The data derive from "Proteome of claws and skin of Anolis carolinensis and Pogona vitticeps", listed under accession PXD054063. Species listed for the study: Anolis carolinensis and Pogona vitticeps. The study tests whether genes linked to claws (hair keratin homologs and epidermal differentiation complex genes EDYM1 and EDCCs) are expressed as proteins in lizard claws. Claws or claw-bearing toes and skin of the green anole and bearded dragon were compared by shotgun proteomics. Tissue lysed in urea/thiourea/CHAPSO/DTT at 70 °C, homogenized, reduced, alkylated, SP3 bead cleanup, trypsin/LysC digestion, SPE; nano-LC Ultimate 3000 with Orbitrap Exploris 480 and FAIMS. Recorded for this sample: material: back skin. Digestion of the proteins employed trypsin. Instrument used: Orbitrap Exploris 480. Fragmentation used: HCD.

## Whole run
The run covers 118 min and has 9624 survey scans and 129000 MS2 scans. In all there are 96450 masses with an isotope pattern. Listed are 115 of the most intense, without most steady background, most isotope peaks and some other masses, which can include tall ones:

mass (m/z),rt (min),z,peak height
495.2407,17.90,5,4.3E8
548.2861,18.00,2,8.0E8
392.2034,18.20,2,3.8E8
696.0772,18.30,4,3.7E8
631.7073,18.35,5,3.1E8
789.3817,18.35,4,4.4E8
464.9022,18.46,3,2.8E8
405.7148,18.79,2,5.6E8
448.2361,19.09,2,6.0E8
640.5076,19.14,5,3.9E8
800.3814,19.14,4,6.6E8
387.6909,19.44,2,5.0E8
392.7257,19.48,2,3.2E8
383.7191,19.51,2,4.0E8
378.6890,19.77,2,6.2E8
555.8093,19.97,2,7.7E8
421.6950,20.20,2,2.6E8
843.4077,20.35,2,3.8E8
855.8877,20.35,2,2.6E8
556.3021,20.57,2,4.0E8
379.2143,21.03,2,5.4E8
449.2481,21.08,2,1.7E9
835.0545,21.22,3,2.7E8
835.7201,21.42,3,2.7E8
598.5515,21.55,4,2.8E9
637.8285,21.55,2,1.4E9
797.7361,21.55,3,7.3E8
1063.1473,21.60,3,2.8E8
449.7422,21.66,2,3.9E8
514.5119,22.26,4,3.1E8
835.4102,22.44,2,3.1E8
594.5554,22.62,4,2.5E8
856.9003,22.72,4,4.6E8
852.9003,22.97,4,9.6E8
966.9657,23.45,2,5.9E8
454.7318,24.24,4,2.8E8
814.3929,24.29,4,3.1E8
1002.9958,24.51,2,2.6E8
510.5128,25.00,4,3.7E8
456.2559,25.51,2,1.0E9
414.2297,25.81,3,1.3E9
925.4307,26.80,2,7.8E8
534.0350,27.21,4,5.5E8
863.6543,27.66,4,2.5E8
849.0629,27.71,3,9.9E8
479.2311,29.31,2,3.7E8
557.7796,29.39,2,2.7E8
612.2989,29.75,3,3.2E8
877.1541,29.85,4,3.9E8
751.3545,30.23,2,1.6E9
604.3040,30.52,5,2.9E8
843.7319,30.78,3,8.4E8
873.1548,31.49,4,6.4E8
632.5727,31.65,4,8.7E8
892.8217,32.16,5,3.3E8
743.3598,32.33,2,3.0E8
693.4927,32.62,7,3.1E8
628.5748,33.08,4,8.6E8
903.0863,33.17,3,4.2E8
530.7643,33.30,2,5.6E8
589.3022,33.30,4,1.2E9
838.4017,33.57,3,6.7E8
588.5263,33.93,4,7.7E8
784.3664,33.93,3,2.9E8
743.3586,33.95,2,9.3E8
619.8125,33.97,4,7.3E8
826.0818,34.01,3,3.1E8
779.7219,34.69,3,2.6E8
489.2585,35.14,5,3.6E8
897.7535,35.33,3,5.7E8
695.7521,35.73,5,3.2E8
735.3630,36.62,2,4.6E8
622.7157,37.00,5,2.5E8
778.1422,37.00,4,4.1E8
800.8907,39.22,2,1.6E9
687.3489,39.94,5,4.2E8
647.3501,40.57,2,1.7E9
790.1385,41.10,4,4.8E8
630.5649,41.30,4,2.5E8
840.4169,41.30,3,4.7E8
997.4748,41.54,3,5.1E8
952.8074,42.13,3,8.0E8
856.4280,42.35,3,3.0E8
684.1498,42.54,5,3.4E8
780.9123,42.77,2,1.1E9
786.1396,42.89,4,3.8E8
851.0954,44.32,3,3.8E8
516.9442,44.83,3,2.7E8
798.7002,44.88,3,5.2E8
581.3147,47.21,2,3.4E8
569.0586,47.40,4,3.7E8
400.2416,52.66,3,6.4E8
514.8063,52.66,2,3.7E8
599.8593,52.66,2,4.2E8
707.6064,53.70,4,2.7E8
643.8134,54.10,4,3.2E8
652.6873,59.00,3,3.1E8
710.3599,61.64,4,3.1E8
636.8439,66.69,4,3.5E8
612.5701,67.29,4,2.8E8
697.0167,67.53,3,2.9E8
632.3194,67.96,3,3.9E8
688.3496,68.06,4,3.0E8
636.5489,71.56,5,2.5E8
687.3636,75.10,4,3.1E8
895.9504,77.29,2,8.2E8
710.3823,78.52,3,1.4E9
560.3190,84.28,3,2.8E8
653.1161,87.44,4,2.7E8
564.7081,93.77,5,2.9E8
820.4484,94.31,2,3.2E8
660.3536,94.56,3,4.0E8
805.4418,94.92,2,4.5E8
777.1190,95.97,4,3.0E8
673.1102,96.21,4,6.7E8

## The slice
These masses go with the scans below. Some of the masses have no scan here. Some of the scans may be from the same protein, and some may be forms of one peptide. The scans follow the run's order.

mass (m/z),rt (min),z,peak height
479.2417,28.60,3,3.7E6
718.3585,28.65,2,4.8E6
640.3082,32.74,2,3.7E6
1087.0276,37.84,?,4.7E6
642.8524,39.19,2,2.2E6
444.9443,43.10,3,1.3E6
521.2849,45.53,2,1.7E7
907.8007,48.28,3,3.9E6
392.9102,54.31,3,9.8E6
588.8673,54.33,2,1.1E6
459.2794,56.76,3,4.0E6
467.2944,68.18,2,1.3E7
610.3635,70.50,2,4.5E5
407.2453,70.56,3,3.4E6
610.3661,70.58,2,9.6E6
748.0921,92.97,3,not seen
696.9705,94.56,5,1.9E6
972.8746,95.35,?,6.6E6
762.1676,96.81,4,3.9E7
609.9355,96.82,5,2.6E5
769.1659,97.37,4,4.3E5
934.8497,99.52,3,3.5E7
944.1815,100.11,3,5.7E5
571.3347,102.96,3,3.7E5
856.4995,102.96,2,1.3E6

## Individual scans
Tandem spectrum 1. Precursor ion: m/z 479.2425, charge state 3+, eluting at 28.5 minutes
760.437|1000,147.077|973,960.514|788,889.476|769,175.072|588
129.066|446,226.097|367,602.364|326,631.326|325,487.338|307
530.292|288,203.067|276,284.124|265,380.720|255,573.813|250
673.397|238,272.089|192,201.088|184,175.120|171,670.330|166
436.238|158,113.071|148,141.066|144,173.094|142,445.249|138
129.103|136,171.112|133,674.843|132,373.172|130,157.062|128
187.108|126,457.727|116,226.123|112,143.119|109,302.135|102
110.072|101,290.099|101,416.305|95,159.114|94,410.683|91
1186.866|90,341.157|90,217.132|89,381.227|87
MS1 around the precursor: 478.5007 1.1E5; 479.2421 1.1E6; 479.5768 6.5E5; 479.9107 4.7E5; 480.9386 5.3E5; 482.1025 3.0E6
Interpreted peaks: y(1) = 175.120, y(3) = 416.305, y(4) = 487.338, y(5) = 602.364, y(6) = 673.397, y(7) = 760.437, y(7)++ = 380.720, y(8) = 889.476, y(8)++ = 445.249, y(9) = 960.514, y(10)++ = 530.292, y(11)++ = 573.813, y(12)++ = 631.326, y(13)++ = 674.843, b(2) = 175.072, b(3) = 290.099, y(8)-H2O++ = 436.238, b(2)-H2O = 157.062, b(3)-H2O = 272.089, a(2) = 147.077, VA-CO internal = 143.119, SV-CO internal = 159.114, VA internal = 171.112, AE-CO internal = 173.094, SV internal = 187.108, AE internal = 201.088, SD internal = 203.067, DSV-H2O internal = 284.124, DSV internal = 302.135, DSVA internal = 373.172
First choice: SSDSVAESADALKR, 99%
Protein: Collagen alpha-3(VI) chain isoform X2 (COL6A3, A0A6J0UD58)

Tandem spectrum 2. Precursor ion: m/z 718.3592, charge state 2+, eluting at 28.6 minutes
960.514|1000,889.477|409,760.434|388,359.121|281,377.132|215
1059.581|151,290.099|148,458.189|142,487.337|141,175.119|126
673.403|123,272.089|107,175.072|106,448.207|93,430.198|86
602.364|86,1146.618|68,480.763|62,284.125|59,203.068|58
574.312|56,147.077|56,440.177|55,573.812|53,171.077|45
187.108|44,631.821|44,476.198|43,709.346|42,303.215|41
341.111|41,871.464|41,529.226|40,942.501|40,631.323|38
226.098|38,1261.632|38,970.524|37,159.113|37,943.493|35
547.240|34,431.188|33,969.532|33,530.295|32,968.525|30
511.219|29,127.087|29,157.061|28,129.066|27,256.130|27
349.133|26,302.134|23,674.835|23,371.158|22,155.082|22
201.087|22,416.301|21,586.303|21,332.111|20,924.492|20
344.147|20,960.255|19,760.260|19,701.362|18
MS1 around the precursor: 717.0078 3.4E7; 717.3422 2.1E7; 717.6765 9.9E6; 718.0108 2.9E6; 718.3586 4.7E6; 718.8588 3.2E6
Same neutral mass as scan 1, at another charge and at about the same time. Shared peaks include scan 1's y(6), y(7), y(8), y(9), y(10)++, y(11)++, y(12)++ and y(13)++.
Interpreted peaks: y(1) = 175.119, y(2) = 303.215, y(3) = 416.301, y(4) = 487.337, y(5) = 602.364, y(6) = 673.403, y(7) = 760.434, y(8) = 889.477, y(9) = 960.514, y(9)++ = 480.763, y(10) = 1059.581, y(10)++ = 530.295, y(11) = 1146.618, y(11)++ = 573.812, y(12) = 1261.632, y(12)++ = 631.323, y(13)++ = 674.835, b(2) = 175.072, b(3) = 290.099, b(4) = 377.132, b(5) = 476.198, b(6) = 547.240, y(8)-H2O = 871.464, y(9)-H2O = 942.501, y(9)-NH3 = 943.493, b(2)-H2O = 157.061, b(3)-H2O = 272.089, b(4)-H2O = 359.121, b(5)-H2O = 458.189, b(6)-H2O = 529.226, a(2) = 147.077, a(5) = 448.207, precursor-H2O++ = 709.346, SV-CO internal = 159.113, SV internal = 187.108, AE internal = 201.087, SD internal = 203.068, DSV-H2O internal = 284.125, DSV internal = 302.134, y(11)++ isotope = 574.312, y(12)++ isotope = 631.821
First choice: SSDSVAESADALKR, 99%
Protein: Collagen alpha-3(VI) chain isoform X2 (COL6A3, A0A6J0UD58)

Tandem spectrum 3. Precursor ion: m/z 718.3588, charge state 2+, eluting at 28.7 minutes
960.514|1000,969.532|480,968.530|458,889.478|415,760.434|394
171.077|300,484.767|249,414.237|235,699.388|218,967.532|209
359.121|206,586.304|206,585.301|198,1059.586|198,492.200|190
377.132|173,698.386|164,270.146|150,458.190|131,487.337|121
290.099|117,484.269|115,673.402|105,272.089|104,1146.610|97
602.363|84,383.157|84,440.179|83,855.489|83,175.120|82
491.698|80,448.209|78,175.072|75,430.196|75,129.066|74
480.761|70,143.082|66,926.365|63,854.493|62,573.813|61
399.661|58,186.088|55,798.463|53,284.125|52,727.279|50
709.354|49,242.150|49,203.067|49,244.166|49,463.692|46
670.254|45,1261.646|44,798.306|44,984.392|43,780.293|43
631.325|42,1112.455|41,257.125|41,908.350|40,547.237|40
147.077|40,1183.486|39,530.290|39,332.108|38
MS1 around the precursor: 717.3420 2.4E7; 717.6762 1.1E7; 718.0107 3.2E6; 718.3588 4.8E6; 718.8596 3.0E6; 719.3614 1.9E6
The same precursor as scan 2 and at about the same time. The peaks in common include scan 2's y(9), y(9)++, y(10), y(10)++, y(11), y(11)++, y(12) and y(12)++.
Interpreted peaks: y(1) = 175.120, y(4) = 487.337, y(5) = 602.363, y(6) = 673.402, y(7) = 760.434, y(8) = 889.478, y(9) = 960.514, y(9)++ = 480.761, y(10) = 1059.586, y(10)++ = 530.290, y(11) = 1146.610, y(11)++ = 573.813, y(12) = 1261.646, y(12)++ = 631.325, b(2) = 175.072, b(3) = 290.099, b(4) = 377.132, b(6) = 547.237, b(3)-H2O = 272.089, b(4)-H2O = 359.121, b(5)-H2O = 458.190, a(2) = 147.077, precursor-H2O++ = 709.354, SD internal = 203.067
First choice: SSDSVAESADALKR, 99%
Protein: Collagen alpha-3(VI) chain isoform X2 (COL6A3, A0A6J0UD58)

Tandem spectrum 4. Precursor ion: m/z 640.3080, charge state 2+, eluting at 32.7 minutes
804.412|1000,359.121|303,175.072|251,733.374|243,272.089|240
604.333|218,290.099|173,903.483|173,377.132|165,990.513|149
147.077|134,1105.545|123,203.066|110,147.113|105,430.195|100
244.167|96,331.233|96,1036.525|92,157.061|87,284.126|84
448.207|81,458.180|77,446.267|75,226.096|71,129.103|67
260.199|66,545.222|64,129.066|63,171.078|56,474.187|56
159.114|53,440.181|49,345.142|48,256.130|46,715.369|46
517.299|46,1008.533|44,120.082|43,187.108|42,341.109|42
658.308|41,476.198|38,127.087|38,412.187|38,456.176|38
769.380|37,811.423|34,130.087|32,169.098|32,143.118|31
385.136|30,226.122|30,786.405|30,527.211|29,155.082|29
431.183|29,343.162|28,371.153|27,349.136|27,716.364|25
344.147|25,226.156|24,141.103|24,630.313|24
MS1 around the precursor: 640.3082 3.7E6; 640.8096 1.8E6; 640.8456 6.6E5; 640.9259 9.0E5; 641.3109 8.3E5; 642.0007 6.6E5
Relative to scan 3, the neutral mass is about 156.10 Da lighter. Shared peaks include scan 3's b(2), b(3) and b(4). Shifted by that mass: that scan's y(4) to 331.233 (y(3) here), y(5) to 446.267 (y(4) here), y(6) to 517.299 (y(5) here), y(7) to 604.333 (y(6) here), y(8) to 733.374 (y(7) here).
Interpreted peaks: y(1) = 147.113, y(2) = 260.199, y(3) = 331.233, y(4) = 446.267, y(5) = 517.299, y(6) = 604.333, y(7) = 733.374, y(8) = 804.412, y(9) = 903.483, y(10) = 990.513, y(11) = 1105.545, b(2) = 175.072, b(3) = 290.099, b(4) = 377.132, b(5) = 476.198, y(1)-H2O = 129.103, y(1)-NH3 = 130.087, y(7)-H2O = 715.369, y(8)-H2O = 786.405, b(2)-H2O = 157.061, b(3)-H2O = 272.089, b(4)-H2O = 359.121, a(2) = 147.077, a(4) = 349.136, a(5) = 448.207, SV-CO internal = 159.114, SV-H2O internal = 169.098, SV internal = 187.108, SD internal = 203.066, SADA internal = 345.142
First choice: SSDSVAESADALK, 99%
Protein: Collagen alpha-3(VI) chain isoform X2 (COL6A3, A0A6J0UD58)

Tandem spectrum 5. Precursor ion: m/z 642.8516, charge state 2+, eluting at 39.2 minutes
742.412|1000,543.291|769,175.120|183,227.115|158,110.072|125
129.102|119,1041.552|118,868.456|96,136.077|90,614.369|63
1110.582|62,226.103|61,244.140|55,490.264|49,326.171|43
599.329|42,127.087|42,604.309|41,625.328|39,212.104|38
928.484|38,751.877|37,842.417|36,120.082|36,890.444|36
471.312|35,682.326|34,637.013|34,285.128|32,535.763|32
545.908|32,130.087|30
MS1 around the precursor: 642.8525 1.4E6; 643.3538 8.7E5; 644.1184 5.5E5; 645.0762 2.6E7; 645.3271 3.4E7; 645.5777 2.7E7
Interpreted peaks: y(1) = 175.120, y(6) = 742.412, y(8) = 928.484, y(9) = 1041.552, y(10)++ = 599.329, b(2) = 244.140, b(5) = 543.291, b(8) = 868.456, b(10) = 1110.582, b(2)-NH3 = 227.115, PVE internal = 326.171
First choice: SRIADPVELER, 99%
Protein: Collagen alpha-3(VI) chain isoform X2 (COL6A3, A0A6J0UD58)

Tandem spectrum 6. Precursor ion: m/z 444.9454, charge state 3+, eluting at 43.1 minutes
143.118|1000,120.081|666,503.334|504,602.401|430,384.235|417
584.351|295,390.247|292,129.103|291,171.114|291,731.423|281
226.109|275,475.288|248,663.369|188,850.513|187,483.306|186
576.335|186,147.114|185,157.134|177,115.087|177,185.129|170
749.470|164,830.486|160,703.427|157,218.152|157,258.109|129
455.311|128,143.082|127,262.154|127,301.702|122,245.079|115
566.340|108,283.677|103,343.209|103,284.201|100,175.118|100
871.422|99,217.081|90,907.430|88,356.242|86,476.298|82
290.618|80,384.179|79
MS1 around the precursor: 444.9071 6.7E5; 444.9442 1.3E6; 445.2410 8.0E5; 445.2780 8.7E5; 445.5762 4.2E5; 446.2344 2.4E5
Interpreted peaks: y(1) = 175.118, y(2) = 262.154, y(3) = 390.247, y(4) = 503.334, y(5) = 602.401, y(5)++ = 301.702, y(6) = 749.470, y(7) = 850.513, y(8)++ = 475.288, b(4) = 384.235, b(5) = 483.306, b(6) = 584.351, b(7) = 731.423, b(8) = 830.486, b(6)-H2O = 566.340, b(6)-H2O++ = 283.677, a(4) = 356.242, a(5) = 455.311, a(7) = 703.427, immonium F = 120.081
First choice: RAGVVTFVIKSR, 99%
Protein: Collagen alpha-3(VI) chain isoform X2 (COL6A3, A0A6J0UD58)

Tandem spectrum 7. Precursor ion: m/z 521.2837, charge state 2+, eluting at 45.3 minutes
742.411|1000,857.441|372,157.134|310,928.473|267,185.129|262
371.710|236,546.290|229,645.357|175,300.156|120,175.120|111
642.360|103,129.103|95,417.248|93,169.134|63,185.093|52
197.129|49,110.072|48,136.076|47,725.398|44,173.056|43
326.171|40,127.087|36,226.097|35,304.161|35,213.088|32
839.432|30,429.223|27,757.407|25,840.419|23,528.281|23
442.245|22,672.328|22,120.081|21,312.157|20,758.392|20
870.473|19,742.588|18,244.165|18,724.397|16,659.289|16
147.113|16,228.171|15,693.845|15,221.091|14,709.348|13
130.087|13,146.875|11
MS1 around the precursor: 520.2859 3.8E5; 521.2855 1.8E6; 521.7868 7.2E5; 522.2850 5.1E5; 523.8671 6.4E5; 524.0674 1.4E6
Compared with scan 5, this peptide measures about 243.14 Da lighter. The peaks in common include that scan's y(1), y(6) and y(8). Moved by the same mass: that scan's b(5) to 300.156 (b(3) here).
Interpreted peaks: y(1) = 175.120, y(2) = 304.161, y(3) = 417.248, y(4) = 546.290, y(5) = 645.357, y(6) = 742.411, y(6)++ = 371.710, y(7) = 857.441, y(7)++ = 429.223, y(8) = 928.473, b(2) = 185.129, b(3) = 300.156, y(4)-H2O = 528.281, y(6)-H2O = 724.397, y(7)-H2O = 839.432, y(7)-NH3 = 840.419, a(2) = 157.134, PV-CO internal = 169.134, DP-CO internal = 185.093, PV internal = 197.129, DP internal = 213.088, DPV internal = 312.157, PVE internal = 326.171
First choice: IADPVELER, 99%
Protein: Collagen alpha-3(VI) chain isoform X2 (COL6A3, A0A6J0UD58)

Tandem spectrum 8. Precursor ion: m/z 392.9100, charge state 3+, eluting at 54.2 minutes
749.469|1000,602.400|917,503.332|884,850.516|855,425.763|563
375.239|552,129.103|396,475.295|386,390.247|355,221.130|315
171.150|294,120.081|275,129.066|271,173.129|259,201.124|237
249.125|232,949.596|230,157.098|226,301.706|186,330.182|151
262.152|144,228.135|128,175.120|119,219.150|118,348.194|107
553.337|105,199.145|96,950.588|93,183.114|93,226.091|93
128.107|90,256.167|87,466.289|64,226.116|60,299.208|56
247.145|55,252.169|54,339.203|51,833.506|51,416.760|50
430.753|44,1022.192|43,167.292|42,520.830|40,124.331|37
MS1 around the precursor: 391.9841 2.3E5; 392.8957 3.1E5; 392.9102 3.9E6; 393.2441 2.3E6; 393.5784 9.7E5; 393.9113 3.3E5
Against scan 6, this peptide measures about 156.11 Da lighter. The peaks in common include scan 6's y(2), y(3), y(4), y(5), y(5)++, y(6), y(7) and y(8)++. Shifted by that mass: scan 6's b(4) to 228.135 (b(3) here).
Interpreted peaks: y(1) = 175.120, y(2) = 262.152, y(3) = 390.247, y(4) = 503.332, y(4)++ = 252.169, y(5) = 602.400, y(5)++ = 301.706, y(6) = 749.469, y(6)++ = 375.239, y(7) = 850.516, y(7)++ = 425.763, y(8)++ = 475.295, y(10)++ = 553.337, b(2) = 129.066, b(3) = 228.135, y(7)-H2O++ = 416.760, y(8)-H2O++ = 466.289, GV-CO internal = 129.103, GV internal = 157.098, VV-CO internal = 171.150, VT-CO internal = 173.129, VT-H2O internal = 183.114, VV internal = 199.145, VT internal = 201.124, FV-CO internal = 219.150, TF-CO internal = 221.130, FV internal = 247.145, TF internal = 249.125, GVV internal = 256.167, VTF-H2O internal = 330.182, VTF internal = 348.194, immonium F = 120.081
First choice: AGVVTFVIKSR, 99%
Protein: Collagen alpha-3(VI) chain isoform X2 (COL6A3, A0A6J0UD58)

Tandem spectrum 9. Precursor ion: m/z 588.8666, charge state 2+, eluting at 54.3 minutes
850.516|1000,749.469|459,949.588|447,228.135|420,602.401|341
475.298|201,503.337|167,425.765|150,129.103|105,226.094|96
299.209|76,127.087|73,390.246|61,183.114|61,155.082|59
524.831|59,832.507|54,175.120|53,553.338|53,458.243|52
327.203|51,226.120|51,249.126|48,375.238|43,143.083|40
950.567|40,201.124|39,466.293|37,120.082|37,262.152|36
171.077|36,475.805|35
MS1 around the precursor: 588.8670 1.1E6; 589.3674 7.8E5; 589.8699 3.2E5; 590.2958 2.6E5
The same neutral mass as scan 8, in a different charge state and at about the same time. Shared peaks include scan 8's y(4), y(5), y(6), y(6)++, y(7), y(7)++, y(8)++ and y(10)++.
Interpreted peaks: y(1) = 175.120, y(2) = 262.152, y(3) = 390.246, y(4) = 503.337, y(5) = 602.401, y(6) = 749.469, y(6)++ = 375.238, y(7) = 850.516, y(7)++ = 425.765, y(8) = 949.588, y(8)++ = 475.298, y(9)++ = 524.831, y(10)++ = 553.338, b(3) = 228.135, b(4) = 327.203, y(7)-H2O = 832.507, y(8)-H2O++ = 466.293, a(4) = 299.209, VT-H2O internal = 183.114, VT internal = 201.124, TF internal = 249.126, immonium F = 120.082
First choice: AGVVTFVIKSR, 90%
Protein: Collagen alpha-3(VI) chain isoform X2 (COL6A3, A0A6J0UD58)

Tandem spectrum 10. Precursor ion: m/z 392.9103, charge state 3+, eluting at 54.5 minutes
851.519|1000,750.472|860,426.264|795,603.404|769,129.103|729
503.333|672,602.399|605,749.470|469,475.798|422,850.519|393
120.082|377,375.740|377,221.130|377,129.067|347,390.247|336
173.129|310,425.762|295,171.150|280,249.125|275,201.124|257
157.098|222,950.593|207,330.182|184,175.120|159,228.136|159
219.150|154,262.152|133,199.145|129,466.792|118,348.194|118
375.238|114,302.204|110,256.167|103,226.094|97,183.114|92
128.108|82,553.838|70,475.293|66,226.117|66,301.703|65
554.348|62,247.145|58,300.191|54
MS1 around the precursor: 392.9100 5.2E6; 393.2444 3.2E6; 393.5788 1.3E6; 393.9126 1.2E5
Same precursor as scan 8 and at about the same time. Recurring here: scan 8's y(4), y(5), y(5)++, y(6), y(6)++, y(7), y(7)++ and y(8)++.
Interpreted peaks: y(1) = 175.120, y(2) = 262.152, y(3) = 390.247, y(4) = 503.333, y(5) = 602.399, y(5)++ = 301.703, y(6) = 749.470, y(6)++ = 375.238, y(7) = 850.519, y(7)++ = 425.762, y(8)++ = 475.293, b(2) = 129.067, b(3) = 228.136, GVV internal = 256.167, VVT internal = 300.191, VTF-H2O internal = 330.182, VTF internal = 348.194, immonium F = 120.082
First choice: AGVVTFVIKSR, 99%
Protein: Collagen alpha-3(VI) chain isoform X2 (COL6A3, A0A6J0UD58)

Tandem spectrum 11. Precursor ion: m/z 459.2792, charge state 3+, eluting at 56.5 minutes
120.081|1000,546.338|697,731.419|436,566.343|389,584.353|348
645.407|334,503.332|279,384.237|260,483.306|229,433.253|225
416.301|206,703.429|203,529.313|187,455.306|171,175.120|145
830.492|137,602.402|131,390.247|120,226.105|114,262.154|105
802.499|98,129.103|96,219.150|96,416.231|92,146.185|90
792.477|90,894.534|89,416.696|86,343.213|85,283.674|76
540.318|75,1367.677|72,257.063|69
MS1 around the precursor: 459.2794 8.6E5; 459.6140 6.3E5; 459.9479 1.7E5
Relative to scan 6, the neutral mass is about 43.00 Da heavier. Shared peaks include scan 6's b(4), b(5), b(6), b(7), b(8), y(1) and y(2). Moved by the same mass: scan 6's y(3) to 433.253, y(4) to 546.338, y(5) to 645.407, y(6) to 792.477.
Interpreted peaks: y(1) = 175.120, y(2) = 262.154, y(3) = 433.253, y(4) = 546.338, y(5) = 645.407, y(6) = 792.477, b(4) = 384.237, b(5) = 483.306, b(6) = 584.353, b(7) = 731.419, b(8) = 830.492, y(3)-NH3 = 416.231, y(4)-NH3 = 529.313, b(6)-H2O = 566.343, b(6)-H2O++ = 283.674, a(7) = 703.429, a(8) = 802.499, immonium F = 120.081
First choice: RAGVVTFVIK[Carbamyl]SR, 90%
Protein: Collagen alpha-3(VI) chain isoform X2 (COL6A3, A0A6J0UD58)

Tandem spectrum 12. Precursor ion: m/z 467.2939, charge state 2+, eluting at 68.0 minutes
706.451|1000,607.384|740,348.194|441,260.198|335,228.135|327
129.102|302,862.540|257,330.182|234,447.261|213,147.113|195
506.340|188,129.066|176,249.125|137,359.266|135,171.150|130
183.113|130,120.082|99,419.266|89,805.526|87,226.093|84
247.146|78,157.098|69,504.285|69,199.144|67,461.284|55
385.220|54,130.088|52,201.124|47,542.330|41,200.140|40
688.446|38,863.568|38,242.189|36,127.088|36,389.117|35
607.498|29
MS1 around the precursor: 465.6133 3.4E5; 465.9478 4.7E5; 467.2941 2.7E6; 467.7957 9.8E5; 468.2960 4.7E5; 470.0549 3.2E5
Against scan 8, the neutral mass is about 243.13 Da lighter. Shared peaks include scan 8's b(2) and b(3). Moved by the same mass: that scan's y(3) to 147.113 (y(1) here), y(4) to 260.198 (y(2) here), y(5) to 359.266 (y(3) here), y(6) to 506.340 (y(4) here), y(7) to 607.384 (y(5) here).
Interpreted peaks: y(1) = 147.113, y(2) = 260.198, y(3) = 359.266, y(4) = 506.340, y(5) = 607.384, y(6) = 706.451, y(7) = 805.526, y(8) = 862.540, b(2) = 129.066, b(3) = 228.135, y(1)-H2O = 129.102, y(1)-NH3 = 130.088, y(2)-H2O = 242.189, y(6)-H2O = 688.446, a(3) = 200.140, GV internal = 157.098, VV-CO internal = 171.150, VT-H2O internal = 183.113, VV internal = 199.144, VT internal = 201.124, FV internal = 247.146, TF internal = 249.125, VTF-H2O internal = 330.182, VTF internal = 348.194, VVTF internal = 447.261, immonium F = 120.082
First choice: AGVVTFVIK, 99%
Protein: Collagen alpha-3(VI) chain isoform X2 (COL6A3, A0A6J0UD58)

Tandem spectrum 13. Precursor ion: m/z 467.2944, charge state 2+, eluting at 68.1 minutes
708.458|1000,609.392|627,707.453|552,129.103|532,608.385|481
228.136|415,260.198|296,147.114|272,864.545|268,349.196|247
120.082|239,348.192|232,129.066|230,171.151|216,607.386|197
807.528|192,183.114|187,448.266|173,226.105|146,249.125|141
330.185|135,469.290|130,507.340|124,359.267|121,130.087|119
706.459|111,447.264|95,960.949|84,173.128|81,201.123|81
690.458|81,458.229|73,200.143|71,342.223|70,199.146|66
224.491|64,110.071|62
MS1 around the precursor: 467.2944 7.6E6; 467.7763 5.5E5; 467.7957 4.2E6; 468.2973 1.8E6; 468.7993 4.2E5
The same precursor as scan 12 and at about the same time. The peaks in common include scan 12's b(2), b(3), y(1), y(2), y(3), y(5) and y(6).
Interpreted peaks: y(1) = 147.114, y(2) = 260.198, y(3) = 359.267, y(5) = 607.386, y(6) = 706.459, b(2) = 129.066, b(3) = 228.136, y(1)-H2O = 129.103, y(1)-NH3 = 130.087, a(3) = 200.143, VTF-H2O internal = 330.185, VTF internal = 348.192, VVTF internal = 447.264, immonium F = 120.082
First choice: AGVVTFVIK, 99%
Protein: Collagen alpha-3(VI) chain isoform X2 (COL6A3, A0A6J0UD58)

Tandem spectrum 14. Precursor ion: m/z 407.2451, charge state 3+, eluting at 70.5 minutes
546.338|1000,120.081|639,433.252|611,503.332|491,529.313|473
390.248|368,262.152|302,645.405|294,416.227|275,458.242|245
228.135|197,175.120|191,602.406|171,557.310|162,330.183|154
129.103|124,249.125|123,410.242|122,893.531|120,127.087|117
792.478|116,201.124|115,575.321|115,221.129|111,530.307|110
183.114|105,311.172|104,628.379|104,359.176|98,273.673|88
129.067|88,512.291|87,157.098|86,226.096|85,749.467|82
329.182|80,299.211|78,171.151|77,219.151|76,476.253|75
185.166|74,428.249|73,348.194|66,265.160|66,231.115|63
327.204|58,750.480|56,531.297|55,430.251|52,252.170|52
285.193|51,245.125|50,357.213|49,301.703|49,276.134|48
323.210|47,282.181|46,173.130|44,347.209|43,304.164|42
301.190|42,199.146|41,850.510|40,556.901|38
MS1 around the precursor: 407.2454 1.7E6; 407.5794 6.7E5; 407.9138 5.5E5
Against scan 9, the neutral mass is about 42.99 Da heavier. Shared peaks include scan 9's b(3), b(4), y(1) and y(2). Shifted by that mass: that scan's y(3) to 433.252, y(4) to 546.338, y(5) to 645.405, y(6) to 792.478, y(7) to 893.531.
Interpreted peaks: y(1) = 175.120, y(2) = 262.152, y(3) = 433.252, y(4) = 546.338, y(4)++ = 273.673, y(5) = 645.405, y(5)++ = 323.210, y(6) = 792.478, y(7) = 893.531, b(2) = 129.067, b(3) = 228.135, b(4) = 327.204, b(5) = 428.249, b(6) = 575.321, y(2)-NH3 = 245.125, y(3)-NH3 = 416.227, y(4)-NH3 = 529.313, y(4)-NH3++ = 265.160, y(5)-NH3 = 628.379, b(5)-H2O = 410.242, b(6)-H2O = 557.310, a(4) = 299.211, GV-CO internal = 129.103, GV internal = 157.098, VV-CO internal = 171.151, VT-CO internal = 173.130, VT-H2O internal = 183.114, VV internal = 199.146, VT internal = 201.124, TF-CO internal = 221.129, TF-H2O internal = 231.115, TF internal = 249.125, IK[Carbamyl] internal = 285.193, VTF-H2O internal = 330.183, VTF internal = 348.194, GVVT internal = 357.213, immonium F = 120.081
First choice: AGVVTFVIK[Carbamyl]SR, 90%
Protein: Collagen alpha-3(VI) chain isoform X2 (COL6A3, A0A6J0UD58)

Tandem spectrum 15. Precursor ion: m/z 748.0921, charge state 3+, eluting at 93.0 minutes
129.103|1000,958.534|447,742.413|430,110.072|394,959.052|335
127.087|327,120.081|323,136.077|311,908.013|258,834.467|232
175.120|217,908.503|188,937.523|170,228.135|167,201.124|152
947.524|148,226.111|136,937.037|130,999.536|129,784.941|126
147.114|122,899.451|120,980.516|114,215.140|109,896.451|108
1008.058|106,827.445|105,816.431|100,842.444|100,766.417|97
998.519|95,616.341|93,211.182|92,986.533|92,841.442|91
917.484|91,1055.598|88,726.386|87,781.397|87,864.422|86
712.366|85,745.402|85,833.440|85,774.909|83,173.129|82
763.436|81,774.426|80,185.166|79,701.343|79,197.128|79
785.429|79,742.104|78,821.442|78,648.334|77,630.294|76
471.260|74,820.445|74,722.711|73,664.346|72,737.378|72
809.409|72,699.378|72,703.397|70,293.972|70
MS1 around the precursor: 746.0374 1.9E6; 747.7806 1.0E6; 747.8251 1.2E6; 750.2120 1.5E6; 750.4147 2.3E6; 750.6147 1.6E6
Interpreted peaks: nothing assigned
First choice: no peptide assigned

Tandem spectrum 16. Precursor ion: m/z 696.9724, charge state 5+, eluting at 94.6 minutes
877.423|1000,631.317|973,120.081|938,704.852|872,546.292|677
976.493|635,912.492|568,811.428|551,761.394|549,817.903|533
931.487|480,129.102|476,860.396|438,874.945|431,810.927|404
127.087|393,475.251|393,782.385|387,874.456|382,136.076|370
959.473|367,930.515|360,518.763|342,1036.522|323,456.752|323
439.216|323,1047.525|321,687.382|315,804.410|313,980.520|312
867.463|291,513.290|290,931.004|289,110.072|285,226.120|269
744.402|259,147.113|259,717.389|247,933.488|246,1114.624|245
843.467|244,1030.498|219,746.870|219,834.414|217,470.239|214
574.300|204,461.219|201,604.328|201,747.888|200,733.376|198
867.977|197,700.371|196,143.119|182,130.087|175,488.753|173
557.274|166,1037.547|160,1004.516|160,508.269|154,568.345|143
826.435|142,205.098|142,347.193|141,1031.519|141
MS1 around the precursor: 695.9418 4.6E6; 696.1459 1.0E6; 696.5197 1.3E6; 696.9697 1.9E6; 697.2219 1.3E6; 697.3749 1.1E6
Against scan 4, this peptide measures about 2201.22 Da heavier. Recurring here: scan 4's y(1), y(6), y(7) and y(8).
Interpreted peaks: y(1) = 147.113, y(6) = 604.328, y(7) = 733.376, y(8) = 804.410, y(15)++ = 746.870, y(16)++ = 782.385, y(17)++ = 817.903, y(18)++ = 874.456, y(20)++ = 980.520, b(10) = 1036.522, b(10)++ = 518.763, b(12)++ = 631.317, b(13)++ = 704.852, b(13)+++ = 470.239, b(14)++ = 761.394, b(15)++ = 810.927, b(16)++ = 867.463, y(1)-H2O = 129.102, y(1)-NH3 = 130.087, immonium H = 110.072, immonium F = 120.081, b(15)++ isotope = 811.428
First choice: HAGSRIEEGVPQFLVLLAAGRSSDSVAESADALK, 90%
Protein: Collagen alpha-3(VI) chain isoform X2 (COL6A3, A0A6J0UD58)

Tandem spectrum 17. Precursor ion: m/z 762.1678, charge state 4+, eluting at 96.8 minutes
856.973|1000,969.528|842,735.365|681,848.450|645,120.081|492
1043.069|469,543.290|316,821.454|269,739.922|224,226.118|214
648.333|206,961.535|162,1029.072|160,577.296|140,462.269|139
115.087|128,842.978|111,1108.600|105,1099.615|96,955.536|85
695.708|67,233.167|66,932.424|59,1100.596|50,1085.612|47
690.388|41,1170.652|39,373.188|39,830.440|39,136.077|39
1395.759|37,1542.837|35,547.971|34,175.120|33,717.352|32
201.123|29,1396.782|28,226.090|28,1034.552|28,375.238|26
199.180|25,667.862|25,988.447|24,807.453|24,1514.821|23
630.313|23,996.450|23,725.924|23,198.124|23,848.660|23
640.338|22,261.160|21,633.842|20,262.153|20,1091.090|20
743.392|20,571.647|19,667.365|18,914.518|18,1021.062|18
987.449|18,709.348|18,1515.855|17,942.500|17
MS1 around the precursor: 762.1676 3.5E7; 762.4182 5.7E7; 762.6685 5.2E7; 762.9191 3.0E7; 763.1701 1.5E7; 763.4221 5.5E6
Interpreted peaks: y(1) = 175.120, y(2) = 262.153, y(3) = 375.238, y(4) = 462.269, y(5) = 577.296, y(6) = 648.333, y(7) = 735.365, y(8) = 848.450, y(9) = 961.535, y(10) = 1108.600, y(12)++ = 667.365, b(5) = 543.290, b(6) = 640.338, b(11)++ = 633.842, b(12)++ = 690.388, b(13)++ = 739.922, b(14)++ = 821.454, b(14)+++ = 547.971, b(15)++ = 856.973, b(15)+++ = 571.647, b(17)++ = 969.528, b(18)++ = 1043.069, b(18)+++ = 695.708, b(19)++ = 1099.615, y(7)-H2O = 717.352, y(8)-H2O = 830.440, b(18)-NH3++ = 1034.552, b(19)-NH3++ = 1091.090, PQ-CO internal = 198.124, LS internal = 201.123, PQ internal = 226.118, FI-CO internal = 233.167, FI internal = 261.160, PQF internal = 373.188, immonium F = 120.081, immonium Y = 136.077, y(12)++ isotope = 667.862
First choice: SRIADPVELERIVYAPQFILSADSLSR, 99%
Protein: Collagen alpha-3(VI) chain isoform X2 (COL6A3, A0A6J0UD58)

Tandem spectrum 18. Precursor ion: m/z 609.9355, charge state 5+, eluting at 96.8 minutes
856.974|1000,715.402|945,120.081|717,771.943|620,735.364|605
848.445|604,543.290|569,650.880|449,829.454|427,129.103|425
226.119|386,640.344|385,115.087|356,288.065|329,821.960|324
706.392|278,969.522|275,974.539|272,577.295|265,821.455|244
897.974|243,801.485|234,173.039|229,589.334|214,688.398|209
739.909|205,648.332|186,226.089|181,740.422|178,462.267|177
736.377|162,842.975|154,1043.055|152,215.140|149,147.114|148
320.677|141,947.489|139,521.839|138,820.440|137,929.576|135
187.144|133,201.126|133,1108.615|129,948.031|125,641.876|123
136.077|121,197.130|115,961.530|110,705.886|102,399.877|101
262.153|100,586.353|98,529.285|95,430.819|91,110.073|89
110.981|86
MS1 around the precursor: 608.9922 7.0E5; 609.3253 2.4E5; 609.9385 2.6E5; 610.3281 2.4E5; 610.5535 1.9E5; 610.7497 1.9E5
Same neutral mass as scan 17, in a different charge state and at about the same time. Recurring here: scan 17's y(2), y(4), y(5), y(6), y(7), y(8), y(9) and y(10).
Interpreted peaks: y(2) = 262.153, y(4) = 462.267, y(5) = 577.295, y(6) = 648.332, y(7) = 735.364, y(8) = 848.445, y(9) = 961.530, y(10) = 1108.615, b(5) = 543.290, b(6) = 640.344, b(6)++ = 320.677, b(13)++ = 739.909, b(14)++ = 821.455, b(15)++ = 856.974, b(17)++ = 969.522, b(18)++ = 1043.055, PV internal = 197.130, PQ internal = 226.119, immonium F = 120.081, immonium Y = 136.077, b(14)++ isotope = 821.960
First choice: SRIADPVELERIVYAPQFILSADSLSR, 99%
Protein: Collagen alpha-3(VI) chain isoform X2 (COL6A3, A0A6J0UD58)

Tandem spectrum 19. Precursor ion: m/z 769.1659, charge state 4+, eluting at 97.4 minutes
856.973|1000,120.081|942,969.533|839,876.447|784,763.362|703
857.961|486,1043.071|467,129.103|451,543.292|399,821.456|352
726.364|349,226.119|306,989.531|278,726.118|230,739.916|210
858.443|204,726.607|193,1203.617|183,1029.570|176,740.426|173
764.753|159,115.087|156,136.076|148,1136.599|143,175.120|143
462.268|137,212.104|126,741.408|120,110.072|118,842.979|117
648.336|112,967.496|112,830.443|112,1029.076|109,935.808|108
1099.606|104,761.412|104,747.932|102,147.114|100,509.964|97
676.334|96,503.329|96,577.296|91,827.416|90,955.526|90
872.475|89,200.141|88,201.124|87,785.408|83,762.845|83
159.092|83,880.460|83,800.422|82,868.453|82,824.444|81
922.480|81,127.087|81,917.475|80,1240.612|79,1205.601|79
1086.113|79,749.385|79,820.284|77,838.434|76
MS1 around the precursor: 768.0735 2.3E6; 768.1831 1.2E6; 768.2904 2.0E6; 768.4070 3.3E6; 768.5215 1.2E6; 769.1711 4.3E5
Against scan 17, the neutral mass is about 27.99 Da heavier. The peaks in common include scan 17's b(15)++, b(17)++, b(18)++, b(19)++, y(1), y(4), y(5) and y(6). Moved by the same mass: scan 17's y(7) to 763.362, y(8) to 876.447, y(9) to 989.531, y(10) to 1136.599.
Interpreted peaks: y(1) = 175.120, y(4) = 462.268, y(5) = 577.296, y(6) = 648.336, y(7) = 763.362, y(8) = 876.447, y(9) = 989.531, y(10) = 1136.599, b(5) = 543.292, b(8) = 868.453, b(13)++ = 739.916, b(14)++ = 821.456, b(15)++ = 856.973, b(17)++ = 969.533, b(18)++ = 1043.071, b(19)++ = 1099.606, y(8)-H2O = 858.443, SL internal = 201.124, PQ internal = 226.119, immonium F = 120.081, immonium Y = 136.076
First choice: SRIADPVELERIVYAPQFILS[Formyl]ADSLSR, 90%
Protein: Collagen alpha-3(VI) chain isoform X2 (COL6A3, A0A6J0UD58)

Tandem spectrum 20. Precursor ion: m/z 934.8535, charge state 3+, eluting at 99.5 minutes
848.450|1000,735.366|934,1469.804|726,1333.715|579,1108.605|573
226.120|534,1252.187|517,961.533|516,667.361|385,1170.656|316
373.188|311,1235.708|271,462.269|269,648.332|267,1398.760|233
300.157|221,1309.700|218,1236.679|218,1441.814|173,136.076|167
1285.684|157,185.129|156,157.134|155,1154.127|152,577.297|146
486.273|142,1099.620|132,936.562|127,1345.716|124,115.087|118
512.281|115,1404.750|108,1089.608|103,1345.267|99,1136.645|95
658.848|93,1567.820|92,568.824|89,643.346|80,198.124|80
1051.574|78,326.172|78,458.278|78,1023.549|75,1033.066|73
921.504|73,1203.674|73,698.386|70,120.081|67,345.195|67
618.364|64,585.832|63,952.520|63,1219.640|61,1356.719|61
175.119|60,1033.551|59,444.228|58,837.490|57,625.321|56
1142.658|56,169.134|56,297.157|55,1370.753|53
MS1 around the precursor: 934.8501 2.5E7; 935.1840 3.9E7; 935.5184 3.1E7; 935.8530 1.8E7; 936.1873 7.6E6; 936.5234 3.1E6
Relative to scan 18, this peptide measures about 243.10 Da lighter. Shared peaks include that scan's y(4), y(5), y(6), y(7), y(8), y(9) and y(10). Shifted by that mass, divided by the ion's charge: that scan's b(13)++ to 618.364 (b(11)++ here), b(18)++ to 921.504 (b(16)++ here).
Interpreted peaks: y(1) = 175.119, y(4) = 462.269, y(5) = 577.297, y(6) = 648.332, y(7) = 735.366, y(8) = 848.450, y(9) = 961.533, y(10) = 1108.605, y(11) = 1236.679, y(12) = 1333.715, y(12)++ = 667.361, y(13) = 1404.750, y(14) = 1567.820, y(18)++ = 1033.066, y(19)++ = 1089.608, y(20)++ = 1154.127, y(21)++ = 1203.674, y(22)++ = 1252.187, y(23)++ = 1309.700, b(2) = 185.129, b(3) = 300.157, b(6) = 625.321, b(9) = 1023.549, b(9)++ = 512.281, b(10) = 1136.645, b(10)++ = 568.824, b(11) = 1235.708, b(11)++ = 618.364, b(12) = 1398.760, b(13) = 1469.804, b(16)++ = 921.504, y(11)-NH3 = 1219.640, y(12)-NH3++ = 658.848, a(2) = 157.134, a(13) = 1441.814, PQ-CO internal = 198.124, PQ internal = 226.120, APQ internal = 297.157, PVE internal = 326.172, PQF internal = 373.188, APQF internal = 444.228, PQFI internal = 486.273, immonium F = 120.081, immonium Y = 136.076
First choice: IADPVELERIVYAPQFILSADSLSR, 90%
Protein: Collagen alpha-3(VI) chain isoform X2 (COL6A3, A0A6J0UD58)

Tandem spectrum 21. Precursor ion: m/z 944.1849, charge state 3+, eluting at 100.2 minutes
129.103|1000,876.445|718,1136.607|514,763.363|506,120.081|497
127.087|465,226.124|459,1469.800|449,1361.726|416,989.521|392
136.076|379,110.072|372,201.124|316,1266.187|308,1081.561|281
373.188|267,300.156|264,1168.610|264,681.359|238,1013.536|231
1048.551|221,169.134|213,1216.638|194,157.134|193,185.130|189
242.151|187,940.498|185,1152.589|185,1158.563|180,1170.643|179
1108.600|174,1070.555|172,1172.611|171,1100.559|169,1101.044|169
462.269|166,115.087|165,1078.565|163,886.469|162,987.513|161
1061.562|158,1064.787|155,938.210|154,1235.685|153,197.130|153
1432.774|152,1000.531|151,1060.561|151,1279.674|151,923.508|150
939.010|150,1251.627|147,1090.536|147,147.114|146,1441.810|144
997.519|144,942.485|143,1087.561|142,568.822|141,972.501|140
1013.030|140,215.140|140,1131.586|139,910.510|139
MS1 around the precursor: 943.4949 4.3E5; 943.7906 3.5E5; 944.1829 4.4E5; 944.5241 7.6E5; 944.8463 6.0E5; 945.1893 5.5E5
Interpreted peaks: y(4) = 462.269, y(7) = 763.363, y(8) = 876.445, y(9) = 989.521, y(10) = 1136.607, y(12) = 1361.726, y(12)++ = 681.359, y(22)++ = 1266.187, b(2) = 185.130, b(3) = 300.156, b(10)++ = 568.822, b(13) = 1469.800, y(9)-NH3 = 972.501, a(2) = 157.134, a(13) = 1441.810, PQF internal = 373.188, immonium F = 120.081, immonium Y = 136.076
First choice: IADPVELERIVYAPQFILS[Formyl]ADSLSR, 35%
Protein: Collagen alpha-3(VI) chain isoform X2 (COL6A3, A0A6J0UD58), if the peptide is right

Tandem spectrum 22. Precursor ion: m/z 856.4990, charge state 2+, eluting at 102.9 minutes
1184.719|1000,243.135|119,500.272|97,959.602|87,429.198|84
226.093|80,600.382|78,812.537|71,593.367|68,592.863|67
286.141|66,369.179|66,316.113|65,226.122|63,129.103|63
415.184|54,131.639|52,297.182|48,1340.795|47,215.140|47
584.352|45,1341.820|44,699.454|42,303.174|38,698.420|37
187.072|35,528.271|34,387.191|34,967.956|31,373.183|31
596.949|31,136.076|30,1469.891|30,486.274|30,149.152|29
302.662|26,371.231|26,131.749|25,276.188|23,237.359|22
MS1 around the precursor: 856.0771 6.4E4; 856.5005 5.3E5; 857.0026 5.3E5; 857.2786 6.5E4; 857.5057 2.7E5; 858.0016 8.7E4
Interpreted peaks: y(3) = 303.174, y(6) = 600.382, y(7) = 699.454, y(8) = 812.537, y(9) = 959.602, y(11) = 1184.719, y(11)++ = 592.863, y(13) = 1340.795, b(2) = 243.135, b(4) = 429.198, b(5) = 528.271, y(11)-NH3++ = 584.352, a(2) = 215.140, a(5) = 500.272, EG internal = 187.072, EGV internal = 286.141, EEG internal = 316.113, EEGV internal = 415.184, PQFL internal = 486.274, PQFLVL internal = 698.420, y(11)++ isotope = 593.367
First choice: IEEGVPQFLVLLAAGR, 99%
Protein: Collagen alpha-3(VI) chain isoform X2 (COL6A3, A0A6J0UD58)

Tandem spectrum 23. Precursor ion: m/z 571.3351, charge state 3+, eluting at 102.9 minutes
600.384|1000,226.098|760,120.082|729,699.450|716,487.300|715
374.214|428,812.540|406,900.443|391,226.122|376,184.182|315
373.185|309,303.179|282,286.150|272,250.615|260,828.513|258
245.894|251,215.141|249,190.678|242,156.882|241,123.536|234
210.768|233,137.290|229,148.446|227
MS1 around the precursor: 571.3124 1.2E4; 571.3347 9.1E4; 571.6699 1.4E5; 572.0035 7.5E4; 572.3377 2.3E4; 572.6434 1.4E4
The same neutral mass as scan 22, in a different charge state and at about the same time. Recurring here: that scan's y(3), y(6), y(7) and y(8).
Interpreted peaks: y(3) = 303.179, y(4) = 374.214, y(5) = 487.300, y(6) = 600.384, y(7) = 699.450, y(8) = 812.540, b(8) = 900.443, y(3)-NH3 = 286.150, a(2) = 215.141, PQF internal = 373.185, immonium F = 120.082
First choice: IEEGVPQFLVLLAAGR, 90%
Protein: Collagen alpha-3(VI) chain isoform X2 (COL6A3, A0A6J0UD58)

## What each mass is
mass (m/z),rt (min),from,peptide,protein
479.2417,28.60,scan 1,SSDSVAESADALKR,COL6A3
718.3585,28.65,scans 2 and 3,SSDSVAESADALKR,COL6A3
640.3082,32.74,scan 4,SSDSVAESADALK,COL6A3
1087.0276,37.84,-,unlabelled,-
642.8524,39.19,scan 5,SRIADPVELER,COL6A3
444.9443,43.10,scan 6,RAGVVTFVIKSR,COL6A3
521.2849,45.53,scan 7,IADPVELER,COL6A3
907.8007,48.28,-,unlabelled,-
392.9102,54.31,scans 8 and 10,AGVVTFVIKSR,COL6A3
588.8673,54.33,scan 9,AGVVTFVIKSR,COL6A3
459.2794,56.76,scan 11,RAGVVTFVIK[Carbamyl]SR,COL6A3
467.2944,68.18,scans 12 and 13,AGVVTFVIK,COL6A3
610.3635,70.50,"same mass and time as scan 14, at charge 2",AGVVTFVIK[Carbamyl]SR,COL6A3
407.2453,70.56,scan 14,AGVVTFVIK[Carbamyl]SR,COL6A3
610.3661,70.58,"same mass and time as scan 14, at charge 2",AGVVTFVIK[Carbamyl]SR,COL6A3
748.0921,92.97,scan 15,unlabelled,-
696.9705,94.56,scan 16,HAGSRIEEGVPQFLVLLAAGRSSDSVAESADALK,COL6A3
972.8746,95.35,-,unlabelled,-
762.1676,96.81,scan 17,SRIADPVELERIVYAPQFILSADSLSR,COL6A3
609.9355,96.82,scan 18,SRIADPVELERIVYAPQFILSADSLSR,COL6A3
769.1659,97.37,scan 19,SRIADPVELERIVYAPQFILS[Formyl]ADSLSR,COL6A3
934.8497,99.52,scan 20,IADPVELERIVYAPQFILSADSLSR,COL6A3
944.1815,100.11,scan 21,IADPVELERIVYAPQFILS[Formyl]ADSLSR (only a guess),"COL6A3, if the peptide is right"
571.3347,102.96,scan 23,IEEGVPQFLVLLAAGR,COL6A3
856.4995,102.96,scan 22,IEEGVPQFLVLLAAGR,COL6A3

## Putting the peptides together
- Scans 1, 2, 3, 4, 5, 6, 7, 8, 9, 10, 11, 12, 13, 14, 16, 17, 18, 19, 20, 22 and 23: 11 peptides of Collagen alpha-3(VI) chain isoform X2 (COL6A3, A0A6J0UD58). These scans cover residues 936-1006 of its 3058 residues. Scan 21 may belong here too.